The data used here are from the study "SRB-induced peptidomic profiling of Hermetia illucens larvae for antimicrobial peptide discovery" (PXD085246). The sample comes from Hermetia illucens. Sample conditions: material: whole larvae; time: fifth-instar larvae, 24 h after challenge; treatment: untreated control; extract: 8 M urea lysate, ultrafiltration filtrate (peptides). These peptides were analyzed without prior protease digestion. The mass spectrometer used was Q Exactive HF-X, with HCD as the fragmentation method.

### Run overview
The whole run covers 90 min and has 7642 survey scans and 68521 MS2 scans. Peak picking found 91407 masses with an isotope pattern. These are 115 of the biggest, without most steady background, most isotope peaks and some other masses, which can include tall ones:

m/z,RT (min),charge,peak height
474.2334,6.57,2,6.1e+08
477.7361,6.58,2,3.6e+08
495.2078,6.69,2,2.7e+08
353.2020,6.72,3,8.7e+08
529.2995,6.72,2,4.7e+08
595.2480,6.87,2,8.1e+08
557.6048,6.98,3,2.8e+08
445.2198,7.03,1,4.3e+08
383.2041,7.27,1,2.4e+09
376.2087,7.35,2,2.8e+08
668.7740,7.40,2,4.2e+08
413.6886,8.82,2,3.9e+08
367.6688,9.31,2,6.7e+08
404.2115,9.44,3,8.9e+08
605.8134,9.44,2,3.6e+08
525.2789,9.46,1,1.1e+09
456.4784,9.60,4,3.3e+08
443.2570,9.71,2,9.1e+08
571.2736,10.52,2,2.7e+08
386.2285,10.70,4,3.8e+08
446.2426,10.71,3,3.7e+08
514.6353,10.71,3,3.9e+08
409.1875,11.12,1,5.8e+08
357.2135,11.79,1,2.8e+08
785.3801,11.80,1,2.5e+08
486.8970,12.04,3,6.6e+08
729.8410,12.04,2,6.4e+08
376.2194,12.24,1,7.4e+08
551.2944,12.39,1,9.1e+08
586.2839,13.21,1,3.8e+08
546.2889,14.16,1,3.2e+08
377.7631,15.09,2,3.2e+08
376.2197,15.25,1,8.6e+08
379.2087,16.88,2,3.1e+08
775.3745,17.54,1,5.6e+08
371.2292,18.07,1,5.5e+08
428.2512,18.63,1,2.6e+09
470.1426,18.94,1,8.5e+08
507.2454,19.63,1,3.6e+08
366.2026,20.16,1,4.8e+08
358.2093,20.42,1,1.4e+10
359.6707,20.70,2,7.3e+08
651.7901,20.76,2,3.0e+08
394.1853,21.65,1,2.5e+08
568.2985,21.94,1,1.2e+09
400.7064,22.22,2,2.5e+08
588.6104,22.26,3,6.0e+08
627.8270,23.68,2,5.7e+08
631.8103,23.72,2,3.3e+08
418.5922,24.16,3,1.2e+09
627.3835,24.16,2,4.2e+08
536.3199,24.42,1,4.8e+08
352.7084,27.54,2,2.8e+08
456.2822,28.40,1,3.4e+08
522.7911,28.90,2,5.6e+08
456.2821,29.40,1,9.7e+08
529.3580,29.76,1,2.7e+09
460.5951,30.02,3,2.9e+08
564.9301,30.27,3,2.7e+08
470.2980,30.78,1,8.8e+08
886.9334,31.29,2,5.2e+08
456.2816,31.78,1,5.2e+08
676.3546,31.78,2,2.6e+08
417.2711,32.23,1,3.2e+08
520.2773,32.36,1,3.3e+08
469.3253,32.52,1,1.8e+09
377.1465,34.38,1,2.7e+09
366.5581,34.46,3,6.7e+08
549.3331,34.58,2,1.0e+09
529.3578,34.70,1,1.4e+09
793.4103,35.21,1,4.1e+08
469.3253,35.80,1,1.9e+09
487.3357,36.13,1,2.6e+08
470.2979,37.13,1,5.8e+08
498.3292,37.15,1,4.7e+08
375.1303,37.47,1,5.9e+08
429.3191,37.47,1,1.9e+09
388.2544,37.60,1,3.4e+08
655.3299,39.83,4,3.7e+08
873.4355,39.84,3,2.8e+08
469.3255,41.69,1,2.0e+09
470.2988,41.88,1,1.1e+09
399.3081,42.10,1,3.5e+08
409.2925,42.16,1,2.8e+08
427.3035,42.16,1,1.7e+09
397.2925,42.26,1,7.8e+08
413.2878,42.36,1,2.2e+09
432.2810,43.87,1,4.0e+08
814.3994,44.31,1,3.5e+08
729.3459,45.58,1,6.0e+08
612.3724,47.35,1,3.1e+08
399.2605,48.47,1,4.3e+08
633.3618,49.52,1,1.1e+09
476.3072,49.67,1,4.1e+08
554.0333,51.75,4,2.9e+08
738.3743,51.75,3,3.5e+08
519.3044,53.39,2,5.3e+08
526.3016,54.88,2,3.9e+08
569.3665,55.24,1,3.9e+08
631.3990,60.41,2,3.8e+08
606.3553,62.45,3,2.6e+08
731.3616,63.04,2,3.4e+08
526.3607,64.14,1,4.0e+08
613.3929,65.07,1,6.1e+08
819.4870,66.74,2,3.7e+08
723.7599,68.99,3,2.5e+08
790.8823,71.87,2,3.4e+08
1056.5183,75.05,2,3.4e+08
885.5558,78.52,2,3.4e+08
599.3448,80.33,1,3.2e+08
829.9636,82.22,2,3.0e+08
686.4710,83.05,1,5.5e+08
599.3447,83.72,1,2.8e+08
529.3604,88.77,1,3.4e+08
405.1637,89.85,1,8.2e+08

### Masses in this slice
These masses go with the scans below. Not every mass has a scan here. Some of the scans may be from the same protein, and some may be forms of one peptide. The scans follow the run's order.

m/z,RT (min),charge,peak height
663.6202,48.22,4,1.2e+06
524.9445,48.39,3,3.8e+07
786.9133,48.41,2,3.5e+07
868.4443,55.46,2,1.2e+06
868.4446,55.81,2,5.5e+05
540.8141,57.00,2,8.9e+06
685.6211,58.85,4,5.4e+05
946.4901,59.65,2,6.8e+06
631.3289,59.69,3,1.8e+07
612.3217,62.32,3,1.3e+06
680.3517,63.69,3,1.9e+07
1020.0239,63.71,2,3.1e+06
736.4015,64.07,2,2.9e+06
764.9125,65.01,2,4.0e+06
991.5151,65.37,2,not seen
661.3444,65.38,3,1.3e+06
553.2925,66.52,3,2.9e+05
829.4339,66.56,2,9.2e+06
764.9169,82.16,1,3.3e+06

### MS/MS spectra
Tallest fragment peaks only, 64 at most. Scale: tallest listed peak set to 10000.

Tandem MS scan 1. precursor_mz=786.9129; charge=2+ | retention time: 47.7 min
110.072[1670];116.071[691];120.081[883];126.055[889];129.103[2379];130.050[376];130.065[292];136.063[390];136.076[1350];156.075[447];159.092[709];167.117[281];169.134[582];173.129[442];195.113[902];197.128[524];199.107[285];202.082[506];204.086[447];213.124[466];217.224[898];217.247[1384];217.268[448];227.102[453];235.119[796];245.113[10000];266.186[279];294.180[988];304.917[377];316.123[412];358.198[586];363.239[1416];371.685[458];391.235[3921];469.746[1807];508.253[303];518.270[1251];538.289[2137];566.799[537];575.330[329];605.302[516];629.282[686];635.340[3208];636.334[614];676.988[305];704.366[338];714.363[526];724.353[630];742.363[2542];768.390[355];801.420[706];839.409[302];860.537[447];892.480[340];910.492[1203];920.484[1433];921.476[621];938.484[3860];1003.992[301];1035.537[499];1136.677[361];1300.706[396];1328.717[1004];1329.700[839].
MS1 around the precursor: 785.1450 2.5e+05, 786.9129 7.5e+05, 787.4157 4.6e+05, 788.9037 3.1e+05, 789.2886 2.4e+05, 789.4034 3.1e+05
Peptide: HPEGAHLPVPPPVPE
Posterior probability: 99%
Source protein: Pupal cuticle protein Edg-78E (HERILL_LOCUS13156, A0A7R8V1D0)
Peak annotations:
y2: 245.113
y5: 538.289
y6: 635.340
b2: 235.119
b6: 629.282
b7: 742.363
b7++: 371.685
b8: 839.409
b9: 938.484
b9++: 469.746
b10: 1035.537
b10++: 518.270
b11++: 566.799
b13: 1328.717
y1-H2O: 130.050
y2-H2O: 227.102
b7-H2O: 724.353
a9: 910.492
PP-CO internal: 167.117
PV-CO internal: 169.134
PP internal: 195.113
PV internal: 197.128
PVP internal: 294.180
PVPP internal: 391.235
PEGAHL internal: 605.302
Imm-H: 110.072

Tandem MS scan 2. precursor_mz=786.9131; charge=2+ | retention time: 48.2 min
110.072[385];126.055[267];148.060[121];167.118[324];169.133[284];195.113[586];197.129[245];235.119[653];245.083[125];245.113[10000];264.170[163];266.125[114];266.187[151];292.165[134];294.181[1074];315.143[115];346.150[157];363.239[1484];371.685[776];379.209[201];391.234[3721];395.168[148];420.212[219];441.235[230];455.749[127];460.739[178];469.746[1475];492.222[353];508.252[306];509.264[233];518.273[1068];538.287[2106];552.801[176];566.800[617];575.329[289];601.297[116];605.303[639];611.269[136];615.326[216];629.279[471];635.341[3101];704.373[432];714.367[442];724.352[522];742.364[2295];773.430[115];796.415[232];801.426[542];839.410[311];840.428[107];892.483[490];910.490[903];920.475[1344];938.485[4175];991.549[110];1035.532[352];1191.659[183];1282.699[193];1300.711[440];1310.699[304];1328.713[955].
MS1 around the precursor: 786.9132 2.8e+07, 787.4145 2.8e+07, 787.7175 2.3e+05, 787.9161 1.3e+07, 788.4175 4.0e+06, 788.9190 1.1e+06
The same precursor as scan 1. Shared peaks include that scan's b9++, b10, b10++, b11++, b13, y2, y5 and y6.
Peptide: HPEGAHLPVPPPVPE
Posterior probability: 99%
Source protein: Pupal cuticle protein Edg-78E (HERILL_LOCUS13156, A0A7R8V1D0)
Peak annotations:
y1: 148.060
y2: 245.113
y4: 441.235
y5: 538.287
y6: 635.341
b2: 235.119
b5: 492.222
b6: 629.279
b7: 742.364
b7++: 371.685
b8: 839.410
b8++: 420.212
b9: 938.485
b9++: 469.746
b10: 1035.532
b10++: 518.273
b11++: 566.800
b12++: 615.326
b13: 1328.713
y12-H2O: 1191.659
b3-H2O: 346.150
b6-H2O: 611.269
b7-H2O: 724.352
b9-H2O: 920.475
b9-H2O++: 460.739
b10-H2O++: 509.264
b13-H2O: 1310.699
a7: 714.367
a9: 910.490
a13: 1300.711
PP-CO internal: 167.118
PV-CO internal: 169.133
PP internal: 195.113
PV internal: 197.129
GAH internal: 266.125
PPP internal: 292.165
PVP internal: 294.181
GAHL internal: 379.209
PVPP internal: 391.234
EGAH internal: 395.168
PEGAHL internal: 605.303
Imm-H: 110.072

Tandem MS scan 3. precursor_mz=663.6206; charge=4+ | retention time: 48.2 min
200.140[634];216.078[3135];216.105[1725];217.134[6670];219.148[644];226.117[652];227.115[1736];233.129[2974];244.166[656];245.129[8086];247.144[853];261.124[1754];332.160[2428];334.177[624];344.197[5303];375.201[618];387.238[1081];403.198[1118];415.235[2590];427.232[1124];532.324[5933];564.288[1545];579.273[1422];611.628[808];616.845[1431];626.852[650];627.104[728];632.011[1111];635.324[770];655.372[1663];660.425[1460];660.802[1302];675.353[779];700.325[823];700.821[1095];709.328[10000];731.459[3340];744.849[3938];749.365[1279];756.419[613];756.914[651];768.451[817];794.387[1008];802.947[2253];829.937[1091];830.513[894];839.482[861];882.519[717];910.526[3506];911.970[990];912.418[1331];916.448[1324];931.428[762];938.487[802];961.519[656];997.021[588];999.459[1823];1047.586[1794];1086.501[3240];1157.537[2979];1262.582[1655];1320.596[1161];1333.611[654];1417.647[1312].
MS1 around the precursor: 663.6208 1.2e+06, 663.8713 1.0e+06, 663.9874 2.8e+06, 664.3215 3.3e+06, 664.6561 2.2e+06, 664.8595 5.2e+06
Peptide: GRALAWIAAHPQKEEYVAKPLRF
Posterior probability: 90%
Source protein: Pupal cuticle protein Edg-78E (HERILL_LOCUS13156, A0A7R8V1D0)
Peak annotations:
y4: 532.324
y5: 660.425
y6: 731.459
y7: 830.513
y13++: 802.947
b6: 655.372
b7: 768.451
b8: 839.482
b9: 910.526
b10: 1047.586
b15++: 829.937
b14-H2O++: 756.419
b14-NH3++: 756.914
YVA internal: 334.177
Looks chimeric with: SAPFVAPYASSYNAHSIAH/3 at m/z 663.99, with y2 227.115, b4 403.198, y4 427.232, y5 564.288, y6 635.324, y7 749.365, y9 999.459, y10 1086.501, y11 1157.537, y12 1320.596, y13 1417.647

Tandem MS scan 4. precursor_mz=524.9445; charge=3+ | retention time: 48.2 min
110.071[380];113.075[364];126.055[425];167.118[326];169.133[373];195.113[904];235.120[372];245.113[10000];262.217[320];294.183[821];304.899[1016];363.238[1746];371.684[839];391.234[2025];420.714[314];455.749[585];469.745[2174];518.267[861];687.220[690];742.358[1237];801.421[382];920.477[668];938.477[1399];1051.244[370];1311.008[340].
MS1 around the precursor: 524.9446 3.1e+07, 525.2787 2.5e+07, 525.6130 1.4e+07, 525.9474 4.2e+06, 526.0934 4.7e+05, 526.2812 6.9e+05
Same neutral mass as scan 2, in a different charge state and at about the same time. Recurring here: that scan's b2, b7, b7++, b9, b9++, b10++ and y2.
Peptide: HPEGAHLPVPPPVPE
Posterior probability: 90%
Source protein: Pupal cuticle protein Edg-78E (HERILL_LOCUS13156, A0A7R8V1D0)
Peak annotations:
y2: 245.113
b2: 235.120
b7: 742.358
b7++: 371.684
b9: 938.477
b9++: 469.745
b10++: 518.267
b9-H2O: 920.477
PP-CO internal: 167.118
PP internal: 195.113
PVP internal: 294.183
PVPP internal: 391.234
Imm-H: 110.071

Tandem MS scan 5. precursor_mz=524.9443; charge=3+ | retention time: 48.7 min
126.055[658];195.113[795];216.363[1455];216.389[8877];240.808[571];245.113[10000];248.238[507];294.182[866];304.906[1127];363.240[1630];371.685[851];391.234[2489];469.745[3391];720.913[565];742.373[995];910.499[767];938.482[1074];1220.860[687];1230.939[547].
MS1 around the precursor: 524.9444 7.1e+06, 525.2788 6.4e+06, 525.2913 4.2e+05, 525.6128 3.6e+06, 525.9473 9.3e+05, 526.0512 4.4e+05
Same neutral mass as scan 1, at another charge. Recurring here: scan 1's b7++, b9, b9++ and y2.
Peptide: HPEGAHLPVPPPVPE
Posterior probability: 60%
Source protein: Pupal cuticle protein Edg-78E (HERILL_LOCUS13156, A0A7R8V1D0), if the peptide is right
Peak annotations:
y2: 245.113
b7++: 371.685
b9: 938.482
b9++: 469.745
PP internal: 195.113
PVP internal: 294.182
PVPP internal: 391.234

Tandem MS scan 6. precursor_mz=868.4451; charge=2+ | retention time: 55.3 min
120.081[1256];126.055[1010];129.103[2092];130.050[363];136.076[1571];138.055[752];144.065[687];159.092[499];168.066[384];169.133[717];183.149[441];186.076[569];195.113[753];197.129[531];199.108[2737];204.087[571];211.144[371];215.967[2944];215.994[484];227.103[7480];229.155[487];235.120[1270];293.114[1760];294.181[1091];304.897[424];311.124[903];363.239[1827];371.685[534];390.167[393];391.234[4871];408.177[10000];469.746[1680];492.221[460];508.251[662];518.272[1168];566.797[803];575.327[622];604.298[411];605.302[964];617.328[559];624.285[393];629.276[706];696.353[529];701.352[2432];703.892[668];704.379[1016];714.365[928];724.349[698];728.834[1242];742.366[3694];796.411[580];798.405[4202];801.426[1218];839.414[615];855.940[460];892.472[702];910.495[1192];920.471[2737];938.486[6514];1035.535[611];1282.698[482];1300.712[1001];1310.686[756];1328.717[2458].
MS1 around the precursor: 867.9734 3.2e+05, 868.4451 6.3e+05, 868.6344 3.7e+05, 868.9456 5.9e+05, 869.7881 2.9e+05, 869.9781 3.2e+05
Compared with scan 4, the neutral mass is about 163.06 Da heavier. Shared peaks include that scan's b2, b7, b9, b9++ and b10++. Moved by the same mass: scan 4's y2 to 408.177 (y3 here).
Peptide: HPEGAHLPVPPPVPEY
Posterior probability: 99%
Source protein: Pupal cuticle protein Edg-78E (HERILL_LOCUS13156, A0A7R8V1D0)
Peak annotations:
y2: 311.124
y3: 408.177
y5: 604.298
y6: 701.352
y7: 798.405
b2: 235.120
b5: 492.221
b6: 629.276
b7: 742.366
b8: 839.414
b9: 938.486
b9++: 469.746
b10: 1035.535
b10++: 518.272
b11++: 566.797
b13: 1328.717
y2-H2O: 293.114
y3-H2O: 390.167
b7-H2O: 724.349
b9-H2O: 920.471
b14-H2O++: 704.379
a7: 714.365
a9: 910.495
a13: 1300.712
PV-CO internal: 169.133
LP-CO internal: 183.149
PP internal: 195.113
PV internal: 197.129
PE-CO internal: 199.108
LP internal: 211.144
PE internal: 227.103
PVP internal: 294.181
PVPP internal: 391.234
PEGAHL internal: 605.302
PPPVPE internal: 617.328
Imm-Y: 136.076

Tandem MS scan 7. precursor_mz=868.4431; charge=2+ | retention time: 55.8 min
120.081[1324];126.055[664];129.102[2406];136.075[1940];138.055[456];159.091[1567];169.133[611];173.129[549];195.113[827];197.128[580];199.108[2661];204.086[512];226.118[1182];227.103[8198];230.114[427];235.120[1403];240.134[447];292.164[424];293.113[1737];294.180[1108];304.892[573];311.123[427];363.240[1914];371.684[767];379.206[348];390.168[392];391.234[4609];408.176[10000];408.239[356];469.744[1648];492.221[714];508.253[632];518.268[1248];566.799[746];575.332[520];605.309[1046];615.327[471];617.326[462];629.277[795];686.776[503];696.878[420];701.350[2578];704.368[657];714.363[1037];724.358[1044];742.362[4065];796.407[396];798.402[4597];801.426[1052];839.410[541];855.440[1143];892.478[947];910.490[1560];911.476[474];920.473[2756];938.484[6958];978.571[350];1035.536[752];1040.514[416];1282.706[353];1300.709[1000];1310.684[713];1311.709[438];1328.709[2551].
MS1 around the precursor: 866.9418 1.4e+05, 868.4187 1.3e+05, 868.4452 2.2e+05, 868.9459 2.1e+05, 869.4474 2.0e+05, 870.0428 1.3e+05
The same precursor as scan 6. The peaks in common include scan 6's b10, b10++, b11++, b13, y2, y3, y6 and y7.
Peptide: HPEGAHLPVPPPVPEY
Posterior probability: 99%
Source protein: Pupal cuticle protein Edg-78E (HERILL_LOCUS13156, A0A7R8V1D0)
Peak annotations:
y2: 311.123
y3: 408.176
y6: 701.350
y7: 798.402
b2: 235.120
b5: 492.221
b6: 629.277
b7: 742.362
b8: 839.410
b9: 938.484
b9++: 469.744
b10: 1035.536
b10++: 518.268
b11++: 566.799
b12++: 615.327
b13: 1328.709
y2-H2O: 293.113
y3-H2O: 390.168
b7-H2O: 724.358
b9-H2O: 920.473
a7: 714.363
a9: 910.490
a13: 1300.709
PV-CO internal: 169.133
PP internal: 195.113
PV internal: 197.128
PE-CO internal: 199.108
PE internal: 227.103
PPP internal: 292.164
PVP internal: 294.180
GAHL internal: 379.206
PVPP internal: 391.234
PPPVPE internal: 617.326
Imm-Y: 136.075

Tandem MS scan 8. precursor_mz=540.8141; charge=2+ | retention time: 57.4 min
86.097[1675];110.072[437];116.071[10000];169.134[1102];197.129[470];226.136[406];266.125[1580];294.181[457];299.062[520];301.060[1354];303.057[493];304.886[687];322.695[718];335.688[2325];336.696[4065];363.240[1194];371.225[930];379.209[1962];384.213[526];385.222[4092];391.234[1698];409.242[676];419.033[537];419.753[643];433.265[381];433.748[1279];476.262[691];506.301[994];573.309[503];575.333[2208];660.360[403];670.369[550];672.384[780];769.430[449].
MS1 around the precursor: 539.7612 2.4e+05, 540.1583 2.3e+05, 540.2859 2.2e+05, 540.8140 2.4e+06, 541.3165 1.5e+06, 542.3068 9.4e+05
Peptide: GAHLPVPPPVP
Posterior probability: 99%
Source protein: Pupal cuticle protein Edg-78E (HERILL_LOCUS13156, A0A7R8V1D0)
Peak annotations:
y1: 116.071
y4: 409.242
y5: 506.301
b3: 266.125
b4: 379.209
b5: 476.262
b6: 575.333
b7: 672.384
b7++: 336.696
b8: 769.430
b8++: 385.222
b9++: 433.748
y2-H2O: 197.129
y3-H2O: 294.181
y4-H2O: 391.234
Imm-L/I: 86.097
Imm-H: 110.072

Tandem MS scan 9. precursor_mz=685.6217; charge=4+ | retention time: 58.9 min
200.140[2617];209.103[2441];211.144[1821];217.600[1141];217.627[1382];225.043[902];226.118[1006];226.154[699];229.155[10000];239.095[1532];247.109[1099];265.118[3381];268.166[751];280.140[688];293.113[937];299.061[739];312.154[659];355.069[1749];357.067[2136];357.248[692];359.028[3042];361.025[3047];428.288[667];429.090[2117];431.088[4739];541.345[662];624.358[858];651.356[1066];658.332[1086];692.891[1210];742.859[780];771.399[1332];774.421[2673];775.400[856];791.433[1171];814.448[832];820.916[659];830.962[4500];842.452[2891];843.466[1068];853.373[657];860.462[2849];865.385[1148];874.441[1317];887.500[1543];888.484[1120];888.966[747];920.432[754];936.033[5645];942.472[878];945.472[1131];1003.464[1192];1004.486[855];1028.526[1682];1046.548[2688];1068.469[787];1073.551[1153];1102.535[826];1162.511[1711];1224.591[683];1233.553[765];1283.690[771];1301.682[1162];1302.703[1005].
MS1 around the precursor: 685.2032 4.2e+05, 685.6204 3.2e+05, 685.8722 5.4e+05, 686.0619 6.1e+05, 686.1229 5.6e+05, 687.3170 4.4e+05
Peptide: EYVGRALAWIAAHPQKEEYVAKPL
Posterior probability: 90%
Source protein: Pupal cuticle protein Edg-78E (HERILL_LOCUS13156, A0A7R8V1D0)
Peak annotations:
y2: 229.155
y3: 357.248
y4: 428.288
b2: 293.113
b8: 860.462
b9: 1046.548
b12: 1301.682
b12++: 651.356
b20+++: 771.399
y2-H2O: 211.144
b6-H2O: 658.332
b8-H2O: 842.452
b9-H2O: 1028.526
b12-H2O: 1283.690
a2: 265.118
AAH internal: 280.140

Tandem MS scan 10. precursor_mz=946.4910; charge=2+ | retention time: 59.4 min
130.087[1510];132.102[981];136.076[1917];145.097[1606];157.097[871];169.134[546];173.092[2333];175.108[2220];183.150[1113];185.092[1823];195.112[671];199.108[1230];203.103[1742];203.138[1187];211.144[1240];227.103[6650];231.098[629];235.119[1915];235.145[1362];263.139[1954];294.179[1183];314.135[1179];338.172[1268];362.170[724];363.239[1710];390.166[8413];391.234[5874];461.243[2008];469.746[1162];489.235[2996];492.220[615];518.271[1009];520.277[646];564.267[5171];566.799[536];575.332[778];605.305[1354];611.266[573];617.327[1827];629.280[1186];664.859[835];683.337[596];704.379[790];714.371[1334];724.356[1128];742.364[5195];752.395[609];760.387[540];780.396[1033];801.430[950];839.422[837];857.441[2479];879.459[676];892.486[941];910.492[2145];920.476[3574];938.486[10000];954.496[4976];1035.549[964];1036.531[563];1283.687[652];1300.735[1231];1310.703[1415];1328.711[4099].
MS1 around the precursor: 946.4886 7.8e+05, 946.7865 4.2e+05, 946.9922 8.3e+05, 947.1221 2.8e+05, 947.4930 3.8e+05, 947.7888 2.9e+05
Against scan 6, this peptide measures about 156.09 Da heavier. Recurring here: scan 6's b6, b7, b8, b9, b9++, b10++, b11++ and b13. Shifted by that mass: that scan's y3 to 564.267 (y5 here), y5 to 760.387 (y7 here), y6 to 857.441 (y8 here), y7 to 954.496 (y9 here).
Peptide: HPEGAHLPVPPPVPEYVG
Posterior probability: 99%
Source protein: Pupal cuticle protein Edg-78E (HERILL_LOCUS13156, A0A7R8V1D0)
Peak annotations:
y2: 175.108
y3: 338.172
y5: 564.267
y7: 760.387
y8: 857.441
y9: 954.496
b2: 235.119
b5: 492.220
b6: 629.280
b7: 742.364
b8: 839.422
b9: 938.486
b9++: 469.746
b10++: 518.271
b11++: 566.799
b13: 1328.711
b13++: 664.859
y2-H2O: 157.097
b6-H2O: 611.266
b7-H2O: 724.356
b9-H2O: 920.476
b13-H2O: 1310.703
b14-H2O++: 704.379
a7: 714.371
a9: 910.492
LP-CO internal: 183.150
PP internal: 195.112
PE-CO internal: 199.108
LP internal: 211.144
PE internal: 227.103
YV-CO internal: 235.145
YV internal: 263.139
PVP internal: 294.179
PEY internal: 390.166
PVPP internal: 391.234
VPEY internal: 489.235
PPVPE internal: 520.277
PEGAHL internal: 605.305
PPPVPE internal: 617.327
PPVPEY internal: 683.337
Imm-Y: 136.076

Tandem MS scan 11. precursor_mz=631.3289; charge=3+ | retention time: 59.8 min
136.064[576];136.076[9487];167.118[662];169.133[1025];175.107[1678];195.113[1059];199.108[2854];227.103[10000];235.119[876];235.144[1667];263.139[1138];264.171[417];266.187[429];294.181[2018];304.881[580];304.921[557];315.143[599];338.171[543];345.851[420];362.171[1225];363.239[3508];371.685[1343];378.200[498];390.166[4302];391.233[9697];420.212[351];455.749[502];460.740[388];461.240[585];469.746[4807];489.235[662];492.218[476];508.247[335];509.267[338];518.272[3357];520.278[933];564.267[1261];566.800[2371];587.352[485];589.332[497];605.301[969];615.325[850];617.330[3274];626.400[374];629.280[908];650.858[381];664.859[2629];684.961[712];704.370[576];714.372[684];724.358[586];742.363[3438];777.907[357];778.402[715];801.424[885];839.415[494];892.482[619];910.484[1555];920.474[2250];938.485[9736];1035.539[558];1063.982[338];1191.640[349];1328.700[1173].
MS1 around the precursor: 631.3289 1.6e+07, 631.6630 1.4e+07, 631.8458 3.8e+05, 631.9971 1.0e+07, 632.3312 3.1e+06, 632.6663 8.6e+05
The same neutral mass as scan 10, in a different charge state and at about the same time. Shared peaks include scan 10's b9++, b10++, b11++, b13, b13++, y2, y3 and y5.
Peptide: HPEGAHLPVPPPVPEYVG
Posterior probability: 99%
Source protein: Pupal cuticle protein Edg-78E (HERILL_LOCUS13156, A0A7R8V1D0)
Peak annotations:
y2: 175.107
y3: 338.171
y5: 564.267
b2: 235.119
b5: 492.218
b6: 629.280
b6++: 315.143
b7: 742.363
b7++: 371.685
b8: 839.415
b8++: 420.212
b9: 938.485
b9++: 469.746
b10: 1035.539
b10++: 518.272
b11++: 566.800
b12++: 615.325
b13: 1328.700
b13++: 664.859
b15++: 777.907
b7-H2O: 724.358
b9-H2O: 920.474
b9-H2O++: 460.740
b10-H2O++: 509.267
a7: 714.372
a9: 910.484
PP-CO internal: 167.118
PP internal: 195.113
PE-CO internal: 199.108
PE internal: 227.103
YV-CO internal: 235.144
YV internal: 263.139
PVP internal: 294.181
PEY internal: 390.166
PVPP internal: 391.233
VPEY internal: 489.235
PPVPE internal: 520.278
PVPPPV internal: 587.352
PEGAHL internal: 605.301
PPPVPE internal: 617.330
Imm-Y: 136.076

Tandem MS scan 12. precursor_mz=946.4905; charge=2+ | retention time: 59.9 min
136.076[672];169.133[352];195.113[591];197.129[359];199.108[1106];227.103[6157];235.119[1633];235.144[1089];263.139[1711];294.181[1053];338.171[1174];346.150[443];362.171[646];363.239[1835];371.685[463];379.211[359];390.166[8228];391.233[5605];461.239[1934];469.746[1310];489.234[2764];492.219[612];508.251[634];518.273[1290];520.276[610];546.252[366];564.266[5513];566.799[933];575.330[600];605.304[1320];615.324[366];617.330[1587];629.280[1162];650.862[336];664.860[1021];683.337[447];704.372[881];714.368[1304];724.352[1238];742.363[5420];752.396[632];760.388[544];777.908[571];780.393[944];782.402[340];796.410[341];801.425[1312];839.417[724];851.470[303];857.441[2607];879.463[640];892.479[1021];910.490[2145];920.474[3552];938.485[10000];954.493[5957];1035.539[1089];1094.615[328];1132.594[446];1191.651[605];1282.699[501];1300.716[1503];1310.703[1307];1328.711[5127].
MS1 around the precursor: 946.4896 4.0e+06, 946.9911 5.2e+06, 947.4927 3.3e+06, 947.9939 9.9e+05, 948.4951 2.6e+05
Same precursor as scan 10. Shared peaks include that scan's b11++, b13, b13++, y3, y5, y7, y8 and y9.
Peptide: HPEGAHLPVPPPVPEYVG
Posterior probability: 99%
Source protein: Pupal cuticle protein Edg-78E (HERILL_LOCUS13156, A0A7R8V1D0)
Peak annotations:
y3: 338.171
y5: 564.266
y7: 760.388
y8: 857.441
y9: 954.493
b2: 235.119
b5: 492.219
b6: 629.280
b7: 742.363
b8: 839.417
b9: 938.485
b9++: 469.746
b10: 1035.539
b10++: 518.273
b11: 1132.594
b11++: 566.799
b12++: 615.324
b13: 1328.711
b13++: 664.860
b15++: 777.908
y5-H2O: 546.252
b3-H2O: 346.150
b7-H2O: 724.352
b9-H2O: 920.474
b13-H2O: 1310.703
a7: 714.368
a9: 910.490
a13: 1300.716
PV-CO internal: 169.133
PP internal: 195.113
PV internal: 197.129
PE-CO internal: 199.108
PE internal: 227.103
YV-CO internal: 235.144
YV internal: 263.139
PVP internal: 294.181
GAHL internal: 379.211
PEY internal: 390.166
PVPP internal: 391.233
VPEY internal: 489.234
PPVPE internal: 520.276
PEGAHL internal: 605.304
PPPVPE internal: 617.330
PPVPEY internal: 683.337
Imm-Y: 136.076

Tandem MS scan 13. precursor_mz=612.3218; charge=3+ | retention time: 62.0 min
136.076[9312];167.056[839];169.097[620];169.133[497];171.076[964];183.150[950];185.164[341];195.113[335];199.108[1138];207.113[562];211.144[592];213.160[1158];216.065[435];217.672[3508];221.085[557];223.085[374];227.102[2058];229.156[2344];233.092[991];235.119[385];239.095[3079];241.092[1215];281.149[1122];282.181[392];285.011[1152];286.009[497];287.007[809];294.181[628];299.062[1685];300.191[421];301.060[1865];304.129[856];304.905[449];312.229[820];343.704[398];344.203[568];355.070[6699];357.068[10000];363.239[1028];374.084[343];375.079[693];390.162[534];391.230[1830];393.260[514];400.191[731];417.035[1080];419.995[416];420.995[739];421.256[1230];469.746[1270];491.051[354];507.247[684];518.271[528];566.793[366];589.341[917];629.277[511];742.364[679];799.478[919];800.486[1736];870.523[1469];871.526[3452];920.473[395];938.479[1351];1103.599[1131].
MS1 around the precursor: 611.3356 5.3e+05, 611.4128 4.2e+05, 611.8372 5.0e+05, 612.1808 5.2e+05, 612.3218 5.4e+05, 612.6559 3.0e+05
Relative to scan 11, this peptide measures about 57.02 Da lighter. The peaks in common include that scan's b2, b6, b7, b9, b9++, b10++ and b11++. Shifted by that mass: scan 11's y3 to 281.149 (y2 here), y5 to 507.247 (y4 here).
Peptide: HPEGAHLPVPPPVPEYV
Posterior probability: 99%
Source protein: Pupal cuticle protein Edg-78E (HERILL_LOCUS13156, A0A7R8V1D0)
Peak annotations:
y2: 281.149
y4: 507.247
b2: 235.119
b6: 629.277
b7: 742.364
b9: 938.479
b9++: 469.746
b10++: 518.271
b11++: 566.793
b9-H2O: 920.473
Imm-Y: 136.076

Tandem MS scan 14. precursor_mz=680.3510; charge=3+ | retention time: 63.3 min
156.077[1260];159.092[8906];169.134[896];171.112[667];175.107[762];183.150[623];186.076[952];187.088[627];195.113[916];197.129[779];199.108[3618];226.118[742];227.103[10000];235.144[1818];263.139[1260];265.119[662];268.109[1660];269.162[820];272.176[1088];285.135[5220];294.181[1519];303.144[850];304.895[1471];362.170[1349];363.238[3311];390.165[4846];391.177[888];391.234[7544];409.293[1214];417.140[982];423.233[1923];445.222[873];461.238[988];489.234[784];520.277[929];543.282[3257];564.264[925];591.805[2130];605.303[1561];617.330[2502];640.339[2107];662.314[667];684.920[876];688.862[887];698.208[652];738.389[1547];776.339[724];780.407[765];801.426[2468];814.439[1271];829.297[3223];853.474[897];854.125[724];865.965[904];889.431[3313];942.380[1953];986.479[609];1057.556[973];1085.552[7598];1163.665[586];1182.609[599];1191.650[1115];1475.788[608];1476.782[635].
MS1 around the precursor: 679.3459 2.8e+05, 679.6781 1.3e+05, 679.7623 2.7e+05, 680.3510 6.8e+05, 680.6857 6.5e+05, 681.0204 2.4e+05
Relative to scan 10, the neutral mass is about 147.06 Da heavier. The peaks in common include scan 10's y2 and y5. Moved by the same mass, divided by the ion's charge: scan 10's b6 to 776.339 (b7 here), b7 to 889.431 (b8 here), b8 to 986.479 (b9 here), b9 to 1085.552 (b10 here), b9++ to 543.282 (b10++ here).
Peptide: FHPEGAHLPVPPPVPEYVG
Posterior probability: 99%
Source protein: Pupal cuticle protein Edg-78E (HERILL_LOCUS13156, A0A7R8V1D0)
Peak annotations:
y2: 175.107
y5: 564.264
b2: 285.135
b7: 776.339
b8: 889.431
b8++: 445.222
b9: 986.479
b10: 1085.552
b10++: 543.282
b11: 1182.609
b11++: 591.805
b12++: 640.339
b13++: 688.862
b14: 1475.788
b14++: 738.389
a10: 1057.556
PVP internal: 294.181
PEY internal: 390.165
PVPP internal: 391.234
VPEY internal: 489.234
PPVPE internal: 520.277
PEGAHL internal: 605.303
PPPVPE internal: 617.330
b14 M+1: 1476.782

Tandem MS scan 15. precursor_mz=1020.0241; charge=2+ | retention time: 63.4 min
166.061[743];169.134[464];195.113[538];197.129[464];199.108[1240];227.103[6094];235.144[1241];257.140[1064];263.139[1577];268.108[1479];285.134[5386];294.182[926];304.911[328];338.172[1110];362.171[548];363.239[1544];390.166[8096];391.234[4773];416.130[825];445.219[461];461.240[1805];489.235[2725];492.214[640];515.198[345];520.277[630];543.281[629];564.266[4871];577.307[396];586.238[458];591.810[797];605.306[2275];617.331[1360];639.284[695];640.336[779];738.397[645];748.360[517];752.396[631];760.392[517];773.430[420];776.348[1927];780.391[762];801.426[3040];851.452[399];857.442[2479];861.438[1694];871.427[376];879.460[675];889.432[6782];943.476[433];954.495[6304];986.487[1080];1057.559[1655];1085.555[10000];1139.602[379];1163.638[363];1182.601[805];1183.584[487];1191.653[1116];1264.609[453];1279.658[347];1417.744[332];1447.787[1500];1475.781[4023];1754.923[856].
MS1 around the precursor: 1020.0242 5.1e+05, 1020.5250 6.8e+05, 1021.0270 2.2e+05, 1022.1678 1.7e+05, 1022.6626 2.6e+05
Same neutral mass as scan 14, at another charge and at about the same time. The peaks in common include that scan's b10, b10++, b11, b11++, b12++, b14, b14++ and y5.
Peptide: FHPEGAHLPVPPPVPEYVG
Posterior probability: 99%
Source protein: Pupal cuticle protein Edg-78E (HERILL_LOCUS13156, A0A7R8V1D0)
Peak annotations:
y3: 338.172
y5: 564.266
y7: 760.392
y8: 857.442
y9: 954.495
y17: 1754.923
b2: 285.134
b6: 639.284
b7: 776.348
b8: 889.432
b9: 986.487
b10: 1085.555
b10++: 543.281
b11: 1182.601
b11++: 591.810
b12: 1279.658
b12++: 640.336
b14: 1475.781
b14++: 738.397
b16++: 851.452
b8-H2O: 871.427
a2: 257.140
a8: 861.438
a10: 1057.559
a14: 1447.787
PV-CO internal: 169.134
PP internal: 195.113
PV internal: 197.129
PE-CO internal: 199.108
PE internal: 227.103
YV-CO internal: 235.144
YV internal: 263.139
PVP internal: 294.182
PEY internal: 390.166
PVPP internal: 391.234
VPEY internal: 489.235
PPVPE internal: 520.277
PEGAHL internal: 605.306
PPPVPE internal: 617.331

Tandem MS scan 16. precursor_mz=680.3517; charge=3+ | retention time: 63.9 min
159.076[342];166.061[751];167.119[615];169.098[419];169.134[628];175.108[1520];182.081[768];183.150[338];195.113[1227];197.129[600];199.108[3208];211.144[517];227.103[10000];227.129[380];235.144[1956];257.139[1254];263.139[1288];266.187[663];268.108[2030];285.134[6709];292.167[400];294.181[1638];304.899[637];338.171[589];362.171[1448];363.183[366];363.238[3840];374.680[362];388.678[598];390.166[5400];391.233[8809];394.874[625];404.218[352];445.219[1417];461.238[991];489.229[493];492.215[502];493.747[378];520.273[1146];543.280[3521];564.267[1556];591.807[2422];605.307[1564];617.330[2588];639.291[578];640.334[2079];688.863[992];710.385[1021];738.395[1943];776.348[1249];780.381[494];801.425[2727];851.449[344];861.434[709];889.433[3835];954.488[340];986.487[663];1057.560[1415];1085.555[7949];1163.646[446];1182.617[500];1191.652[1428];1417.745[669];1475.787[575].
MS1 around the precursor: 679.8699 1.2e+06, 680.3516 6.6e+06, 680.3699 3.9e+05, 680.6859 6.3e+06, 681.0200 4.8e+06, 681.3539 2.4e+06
Same neutral mass as scan 15, at another charge and at about the same time. Shared peaks include scan 15's b11++, b12++, b14, b14++, b16++, y3, y5 and y9.
Peptide: FHPEGAHLPVPPPVPEYVG
Posterior probability: 99%
Source protein: Pupal cuticle protein Edg-78E (HERILL_LOCUS13156, A0A7R8V1D0)
Peak annotations:
y2: 175.108
y3: 338.171
y5: 564.267
y9: 954.488
b2: 285.134
b6: 639.291
b7: 776.348
b7++: 388.678
b8: 889.433
b8++: 445.219
b9: 986.487
b9++: 493.747
b10: 1085.555
b10++: 543.280
b11: 1182.617
b11++: 591.807
b12++: 640.334
b13++: 688.863
b14: 1475.787
b14++: 738.395
b16++: 851.449
a2: 257.139
a8: 861.434
a10: 1057.560
PPP internal: 292.167
PVP internal: 294.181
PEY internal: 390.166
PVPP internal: 391.233
PEGAHL internal: 605.307
PPPVPE internal: 617.330

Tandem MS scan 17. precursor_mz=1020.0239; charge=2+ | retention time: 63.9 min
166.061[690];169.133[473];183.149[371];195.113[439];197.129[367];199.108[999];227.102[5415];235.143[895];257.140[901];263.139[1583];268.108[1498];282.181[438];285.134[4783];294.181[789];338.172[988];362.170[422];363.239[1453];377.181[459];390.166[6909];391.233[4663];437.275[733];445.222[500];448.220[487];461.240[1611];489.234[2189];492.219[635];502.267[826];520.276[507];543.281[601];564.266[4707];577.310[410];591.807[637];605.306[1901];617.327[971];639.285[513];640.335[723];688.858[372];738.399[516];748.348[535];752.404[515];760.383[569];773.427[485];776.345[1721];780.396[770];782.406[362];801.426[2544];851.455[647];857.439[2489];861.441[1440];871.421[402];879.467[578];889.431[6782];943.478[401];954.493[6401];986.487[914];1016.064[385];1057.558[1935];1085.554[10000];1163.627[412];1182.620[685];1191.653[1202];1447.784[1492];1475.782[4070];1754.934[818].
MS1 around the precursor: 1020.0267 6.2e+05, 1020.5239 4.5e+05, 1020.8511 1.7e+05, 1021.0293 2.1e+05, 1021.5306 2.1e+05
Same neutral mass as scan 16, at another charge and at about the same time. Recurring here: that scan's b11++, b12++, b13++, b14, b14++, y3, y5 and y9.
Peptide: FHPEGAHLPVPPPVPEYVG
Posterior probability: 99%
Source protein: Pupal cuticle protein Edg-78E (HERILL_LOCUS13156, A0A7R8V1D0)
Peak annotations:
y3: 338.172
y5: 564.266
y7: 760.383
y8: 857.439
y9: 954.493
y17: 1754.934
b2: 285.134
b6: 639.285
b7: 776.345
b8: 889.431
b9: 986.487
b10: 1085.554
b10++: 543.281
b11: 1182.620
b11++: 591.807
b12++: 640.335
b13++: 688.858
b14: 1475.782
b14++: 738.399
b8-H2O: 871.421
a2: 257.140
a8: 861.441
a10: 1057.558
a14: 1447.784
PV-CO internal: 169.133
PP internal: 195.113
PV internal: 197.129
PE-CO internal: 199.108
PE internal: 227.102
YV-CO internal: 235.143
YV internal: 263.139
PVP internal: 294.181
PEY internal: 390.166
PVPP internal: 391.233
VPEY internal: 489.234
PEGAH internal: 492.219
PPVPE internal: 520.276
PEGAHL internal: 605.306
PPPVPE internal: 617.327

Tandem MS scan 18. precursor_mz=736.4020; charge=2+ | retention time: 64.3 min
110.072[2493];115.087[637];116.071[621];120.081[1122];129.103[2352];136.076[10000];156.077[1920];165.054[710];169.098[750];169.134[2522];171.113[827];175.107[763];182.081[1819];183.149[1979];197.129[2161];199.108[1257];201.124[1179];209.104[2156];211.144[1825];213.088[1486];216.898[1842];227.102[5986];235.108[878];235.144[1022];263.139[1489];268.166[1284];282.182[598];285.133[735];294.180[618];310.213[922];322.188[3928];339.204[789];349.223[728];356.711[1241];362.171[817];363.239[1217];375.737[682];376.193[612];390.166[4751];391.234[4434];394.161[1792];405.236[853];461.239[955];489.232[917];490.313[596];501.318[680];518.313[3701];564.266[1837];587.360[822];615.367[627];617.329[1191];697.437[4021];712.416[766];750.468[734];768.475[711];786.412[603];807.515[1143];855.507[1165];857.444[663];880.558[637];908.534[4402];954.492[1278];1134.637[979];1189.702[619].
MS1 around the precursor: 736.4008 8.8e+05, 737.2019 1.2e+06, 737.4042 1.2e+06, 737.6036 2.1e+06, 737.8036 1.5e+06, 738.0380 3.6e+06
Against scan 11, the neutral mass is about 420.18 Da lighter. Shared peaks include that scan's y2 and y5. Moved by the same mass, divided by the ion's charge: scan 11's b6 to 209.104 (b2 here), b7 to 322.188 (b3 here), b9 to 518.313 (b5 here), b10 to 615.367 (b6 here), b11++ to 356.711 (b7++ here).
Peptide: AHLPVPPPVPEYVG
Posterior probability: 99%
Source protein: Pupal cuticle protein Edg-78E (HERILL_LOCUS13156, A0A7R8V1D0)
Peak annotations:
y2: 175.107
y5: 564.266
y8: 857.444
y9: 954.492
b2: 209.104
b3: 322.188
b5: 518.313
b6: 615.367
b7: 712.416
b7++: 356.711
b8++: 405.236
b9: 908.534
b11: 1134.637
a5: 490.313
PVP internal: 294.180
LPV internal: 310.213
PEY internal: 390.166
PVPP internal: 391.234
VPEY internal: 489.232
PVPPPV internal: 587.360
PPPVPE internal: 617.329
Imm-H: 110.072
Imm-Y: 136.076

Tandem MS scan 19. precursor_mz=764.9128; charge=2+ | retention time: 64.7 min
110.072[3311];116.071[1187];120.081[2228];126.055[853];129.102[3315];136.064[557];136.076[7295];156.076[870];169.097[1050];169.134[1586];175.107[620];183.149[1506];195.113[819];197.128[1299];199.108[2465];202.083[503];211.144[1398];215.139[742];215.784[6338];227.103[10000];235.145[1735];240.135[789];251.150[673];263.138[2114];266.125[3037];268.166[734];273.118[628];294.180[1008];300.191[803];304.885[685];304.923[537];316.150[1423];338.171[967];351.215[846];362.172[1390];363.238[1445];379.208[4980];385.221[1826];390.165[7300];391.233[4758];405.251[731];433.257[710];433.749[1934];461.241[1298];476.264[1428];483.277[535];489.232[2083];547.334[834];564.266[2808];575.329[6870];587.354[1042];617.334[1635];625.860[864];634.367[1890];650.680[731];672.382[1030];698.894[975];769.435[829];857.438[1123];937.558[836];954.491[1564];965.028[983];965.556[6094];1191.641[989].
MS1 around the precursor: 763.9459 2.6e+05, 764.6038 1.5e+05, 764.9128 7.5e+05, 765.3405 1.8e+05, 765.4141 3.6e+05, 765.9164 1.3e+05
Against scan 18, this peptide measures about 57.02 Da heavier. Recurring here: that scan's y2, y5, y8 and y9. Shifted by that mass: that scan's b2 to 266.125 (b3 here), b3 to 379.208 (b4 here), b5 to 575.329 (b6 here), b6 to 672.382 (b7 here), b7 to 769.435 (b8 here).
Peptide: GAHLPVPPPVPEYVG
Posterior probability: 99%
Source protein: Pupal cuticle protein Edg-78E (HERILL_LOCUS13156, A0A7R8V1D0)
Peak annotations:
y2: 175.107
y3: 338.171
y5: 564.266
y8: 857.438
y9: 954.491
b3: 266.125
b4: 379.208
b5: 476.264
b6: 575.329
b7: 672.382
b8: 769.435
b8++: 385.221
b9++: 433.749
b10: 965.556
b10++: 483.277
b12: 1191.641
a4: 351.215
a6: 547.334
a10: 937.558
PVP internal: 294.180
PEY internal: 390.165
PVPP internal: 391.233
VPEY internal: 489.232
PVPPPV internal: 587.354
Imm-H: 110.072
Imm-Y: 136.076

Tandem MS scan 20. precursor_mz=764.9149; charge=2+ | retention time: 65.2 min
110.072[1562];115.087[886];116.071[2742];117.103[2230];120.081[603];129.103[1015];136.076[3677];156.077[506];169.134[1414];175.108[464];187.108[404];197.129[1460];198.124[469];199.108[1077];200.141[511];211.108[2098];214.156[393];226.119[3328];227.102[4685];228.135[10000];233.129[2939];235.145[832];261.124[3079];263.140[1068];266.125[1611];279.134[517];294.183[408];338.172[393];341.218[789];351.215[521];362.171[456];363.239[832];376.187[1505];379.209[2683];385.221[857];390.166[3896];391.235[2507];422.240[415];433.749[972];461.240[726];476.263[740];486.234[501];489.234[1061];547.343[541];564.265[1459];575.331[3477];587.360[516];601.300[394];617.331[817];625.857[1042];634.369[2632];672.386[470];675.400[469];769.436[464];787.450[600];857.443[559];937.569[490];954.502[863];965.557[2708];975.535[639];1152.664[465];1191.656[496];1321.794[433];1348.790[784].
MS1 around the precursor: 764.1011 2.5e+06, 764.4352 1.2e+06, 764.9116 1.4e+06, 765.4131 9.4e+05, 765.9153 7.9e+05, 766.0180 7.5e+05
Same precursor as scan 19. Shared peaks include that scan's b9++, b10, b12, y2, y3, y5, y8 and y9.
Peptide: GAHLPVPPPVPEYVG
Posterior probability: 99%
Source protein: Pupal cuticle protein Edg-78E (HERILL_LOCUS13156, A0A7R8V1D0)
Peak annotations:
y2: 175.108
y3: 338.172
y5: 564.265
y8: 857.443
y9: 954.502
b3: 266.125
b4: 379.209
b5: 476.263
b6: 575.331
b7: 672.386
b8: 769.436
b8++: 385.221
b9++: 433.749
b10: 965.557
b12: 1191.656
a4: 351.215
a10: 937.569
PVP internal: 294.183
PEY internal: 390.166
PVPP internal: 391.235
VPEY internal: 489.234
PVPPPV internal: 587.360
PPPVPE internal: 617.331
Imm-H: 110.072
Imm-Y: 136.076

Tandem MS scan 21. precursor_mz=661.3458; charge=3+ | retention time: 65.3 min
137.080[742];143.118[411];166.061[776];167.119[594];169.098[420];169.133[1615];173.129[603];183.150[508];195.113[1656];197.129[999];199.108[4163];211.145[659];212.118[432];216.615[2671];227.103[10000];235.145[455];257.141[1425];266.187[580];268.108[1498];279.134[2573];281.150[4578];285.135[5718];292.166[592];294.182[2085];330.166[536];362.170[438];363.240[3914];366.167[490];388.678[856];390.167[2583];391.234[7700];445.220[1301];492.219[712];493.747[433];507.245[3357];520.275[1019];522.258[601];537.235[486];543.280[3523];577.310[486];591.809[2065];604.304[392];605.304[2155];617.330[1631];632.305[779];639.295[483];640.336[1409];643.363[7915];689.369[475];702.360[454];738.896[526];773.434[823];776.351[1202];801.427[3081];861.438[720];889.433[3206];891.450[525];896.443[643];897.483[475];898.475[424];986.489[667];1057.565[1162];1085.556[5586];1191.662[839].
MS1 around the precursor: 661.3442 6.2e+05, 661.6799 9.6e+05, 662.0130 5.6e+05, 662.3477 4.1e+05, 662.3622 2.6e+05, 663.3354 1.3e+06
Against scan 14, this peptide measures about 57.02 Da lighter. Recurring here: that scan's b7, b8, b8++, b9, b10, b10++, b11++ and b12++. Shifted by that mass: scan 14's y5 to 507.245 (y4 here).
Peptide: FHPEGAHLPVPPPVPEYV
Posterior probability: 99%
Source protein: Pupal cuticle protein Edg-78E (HERILL_LOCUS13156, A0A7R8V1D0)
Peak annotations:
y2: 281.150
y4: 507.245
y8: 897.483
b2: 285.135
b6: 639.295
b7: 776.351
b7++: 388.678
b8: 889.433
b8++: 445.220
b9: 986.489
b9++: 493.747
b10: 1085.556
b10++: 543.280
b11++: 591.809
b12++: 640.336
a2: 257.141
a8: 861.438
a10: 1057.565
PPP internal: 292.166
PVP internal: 294.182
PEY internal: 390.167
PVPP internal: 391.234
PEGAH internal: 492.219
PPVPE internal: 520.275
PEGAHL internal: 605.304
PPPVPE internal: 617.330

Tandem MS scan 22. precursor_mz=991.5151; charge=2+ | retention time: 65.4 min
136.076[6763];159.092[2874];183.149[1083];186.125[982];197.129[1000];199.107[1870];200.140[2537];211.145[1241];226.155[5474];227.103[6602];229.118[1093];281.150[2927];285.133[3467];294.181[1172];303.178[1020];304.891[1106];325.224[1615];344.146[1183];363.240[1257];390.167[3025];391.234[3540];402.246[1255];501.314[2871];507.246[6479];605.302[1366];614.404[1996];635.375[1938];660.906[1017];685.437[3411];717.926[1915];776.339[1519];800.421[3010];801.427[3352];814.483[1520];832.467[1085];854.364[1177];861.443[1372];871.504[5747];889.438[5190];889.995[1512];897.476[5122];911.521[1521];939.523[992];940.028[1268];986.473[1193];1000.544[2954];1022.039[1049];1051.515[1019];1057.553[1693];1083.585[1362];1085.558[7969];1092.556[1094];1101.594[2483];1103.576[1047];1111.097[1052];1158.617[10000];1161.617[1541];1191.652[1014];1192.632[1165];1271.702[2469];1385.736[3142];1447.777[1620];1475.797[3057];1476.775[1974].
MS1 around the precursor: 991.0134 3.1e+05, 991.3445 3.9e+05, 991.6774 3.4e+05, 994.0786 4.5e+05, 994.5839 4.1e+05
Same neutral mass as scan 21, in a different charge state and at about the same time. The peaks in common include scan 21's b2, b7, b8, b9, b10, y2, y4 and y8.
Peptide: FHPEGAHLPVPPPVPEYV
Posterior probability: 90%
Source protein: Pupal cuticle protein Edg-78E (HERILL_LOCUS13156, A0A7R8V1D0)
Peak annotations:
y2: 281.150
y4: 507.246
y7: 800.421
y8: 897.476
b2: 285.133
b7: 776.339
b8: 889.438
b9: 986.473
b10: 1085.558
b14: 1475.797
a8: 861.443
PVP internal: 294.181
PEY internal: 390.167
PVPP internal: 391.234
PEGAHL internal: 605.302
Imm-Y: 136.076

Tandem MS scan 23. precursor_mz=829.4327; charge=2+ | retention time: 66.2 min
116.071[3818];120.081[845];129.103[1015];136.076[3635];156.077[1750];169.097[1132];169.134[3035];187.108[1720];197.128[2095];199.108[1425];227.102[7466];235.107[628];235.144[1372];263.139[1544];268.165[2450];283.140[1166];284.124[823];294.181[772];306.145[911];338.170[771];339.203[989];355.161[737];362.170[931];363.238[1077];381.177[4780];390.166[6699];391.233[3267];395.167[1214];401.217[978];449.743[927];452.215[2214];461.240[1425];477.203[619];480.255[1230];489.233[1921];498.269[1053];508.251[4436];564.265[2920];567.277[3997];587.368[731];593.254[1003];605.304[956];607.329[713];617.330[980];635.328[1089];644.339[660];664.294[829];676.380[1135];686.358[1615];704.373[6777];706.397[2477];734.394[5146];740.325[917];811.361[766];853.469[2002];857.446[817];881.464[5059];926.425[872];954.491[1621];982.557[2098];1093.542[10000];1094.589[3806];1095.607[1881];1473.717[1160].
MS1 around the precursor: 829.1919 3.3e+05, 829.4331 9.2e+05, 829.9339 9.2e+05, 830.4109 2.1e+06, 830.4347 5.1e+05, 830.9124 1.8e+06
Relative to scan 20, the neutral mass is about 129.04 Da heavier. The peaks in common include scan 20's y3, y5, y8 and y9. Shifted by that mass, divided by the ion's charge: scan 20's b3 to 395.167 (b4 here), b4 to 508.251 (b5 here), b5 to 605.304 (b6 here), b6 to 704.373 (b7 here), b8++ to 449.743 (b9++ here).
Peptide: EGAHLPVPPPVPEYVG
Posterior probability: 99%
Source protein: Pupal cuticle protein Edg-78E (HERILL_LOCUS13156, A0A7R8V1D0)
Peak annotations:
y3: 338.170
y5: 564.265
y8: 857.446
y9: 954.491
b4: 395.167
b5: 508.251
b6: 605.304
b7: 704.373
b8++: 401.217
b9++: 449.743
b10++: 498.269
b7-H2O: 686.358
a5: 480.255
a7: 676.380
PVP internal: 294.181
PEY internal: 390.166
PVPP internal: 391.233
VPEY internal: 489.233
PPPVPE internal: 617.330
Imm-Y: 136.076

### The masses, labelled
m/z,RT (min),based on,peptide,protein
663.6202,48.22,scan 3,GRALAWIAAHPQKEEYVAKPLRF,Pupal cuticle protein Edg-78E (A0A7R8V1D0)
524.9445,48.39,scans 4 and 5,HPEGAHLPVPPPVPE,Pupal cuticle protein Edg-78E (A0A7R8V1D0)
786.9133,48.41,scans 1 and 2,HPEGAHLPVPPPVPE,Pupal cuticle protein Edg-78E (A0A7R8V1D0)
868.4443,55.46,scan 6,HPEGAHLPVPPPVPEY,Pupal cuticle protein Edg-78E (A0A7R8V1D0)
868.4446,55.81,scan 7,HPEGAHLPVPPPVPEY,Pupal cuticle protein Edg-78E (A0A7R8V1D0)
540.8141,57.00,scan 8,GAHLPVPPPVP,Pupal cuticle protein Edg-78E (A0A7R8V1D0)
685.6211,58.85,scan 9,EYVGRALAWIAAHPQKEEYVAKPL,Pupal cuticle protein Edg-78E (A0A7R8V1D0)
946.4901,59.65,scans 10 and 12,HPEGAHLPVPPPVPEYVG,Pupal cuticle protein Edg-78E (A0A7R8V1D0)
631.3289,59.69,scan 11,HPEGAHLPVPPPVPEYVG,Pupal cuticle protein Edg-78E (A0A7R8V1D0)
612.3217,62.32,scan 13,HPEGAHLPVPPPVPEYV,Pupal cuticle protein Edg-78E (A0A7R8V1D0)
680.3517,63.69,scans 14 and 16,FHPEGAHLPVPPPVPEYVG,Pupal cuticle protein Edg-78E (A0A7R8V1D0)
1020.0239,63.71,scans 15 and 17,FHPEGAHLPVPPPVPEYVG,Pupal cuticle protein Edg-78E (A0A7R8V1D0)
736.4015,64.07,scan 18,AHLPVPPPVPEYVG,Pupal cuticle protein Edg-78E (A0A7R8V1D0)
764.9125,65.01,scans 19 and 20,GAHLPVPPPVPEYVG,Pupal cuticle protein Edg-78E (A0A7R8V1D0)
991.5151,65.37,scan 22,FHPEGAHLPVPPPVPEYV,Pupal cuticle protein Edg-78E (A0A7R8V1D0)
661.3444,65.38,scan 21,FHPEGAHLPVPPPVPEYV,Pupal cuticle protein Edg-78E (A0A7R8V1D0)
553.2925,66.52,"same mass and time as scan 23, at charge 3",EGAHLPVPPPVPEYVG,Pupal cuticle protein Edg-78E (A0A7R8V1D0)
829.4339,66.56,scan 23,EGAHLPVPPPVPEYVG,Pupal cuticle protein Edg-78E (A0A7R8V1D0)
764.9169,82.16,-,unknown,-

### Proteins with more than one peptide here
- Scans 1, 2, 3, 4, 6, 7, 8, 9, 10, 11, 12, 13, 14, 15, 16, 17, 18, 19, 20, 21, 22 and 23: 12 peptides of Pupal cuticle protein Edg-78E (HERILL_LOCUS13156, A0A7R8V1D0). These scans cover residues 91-131 of its 131 residues. Scan 5 may belong here too.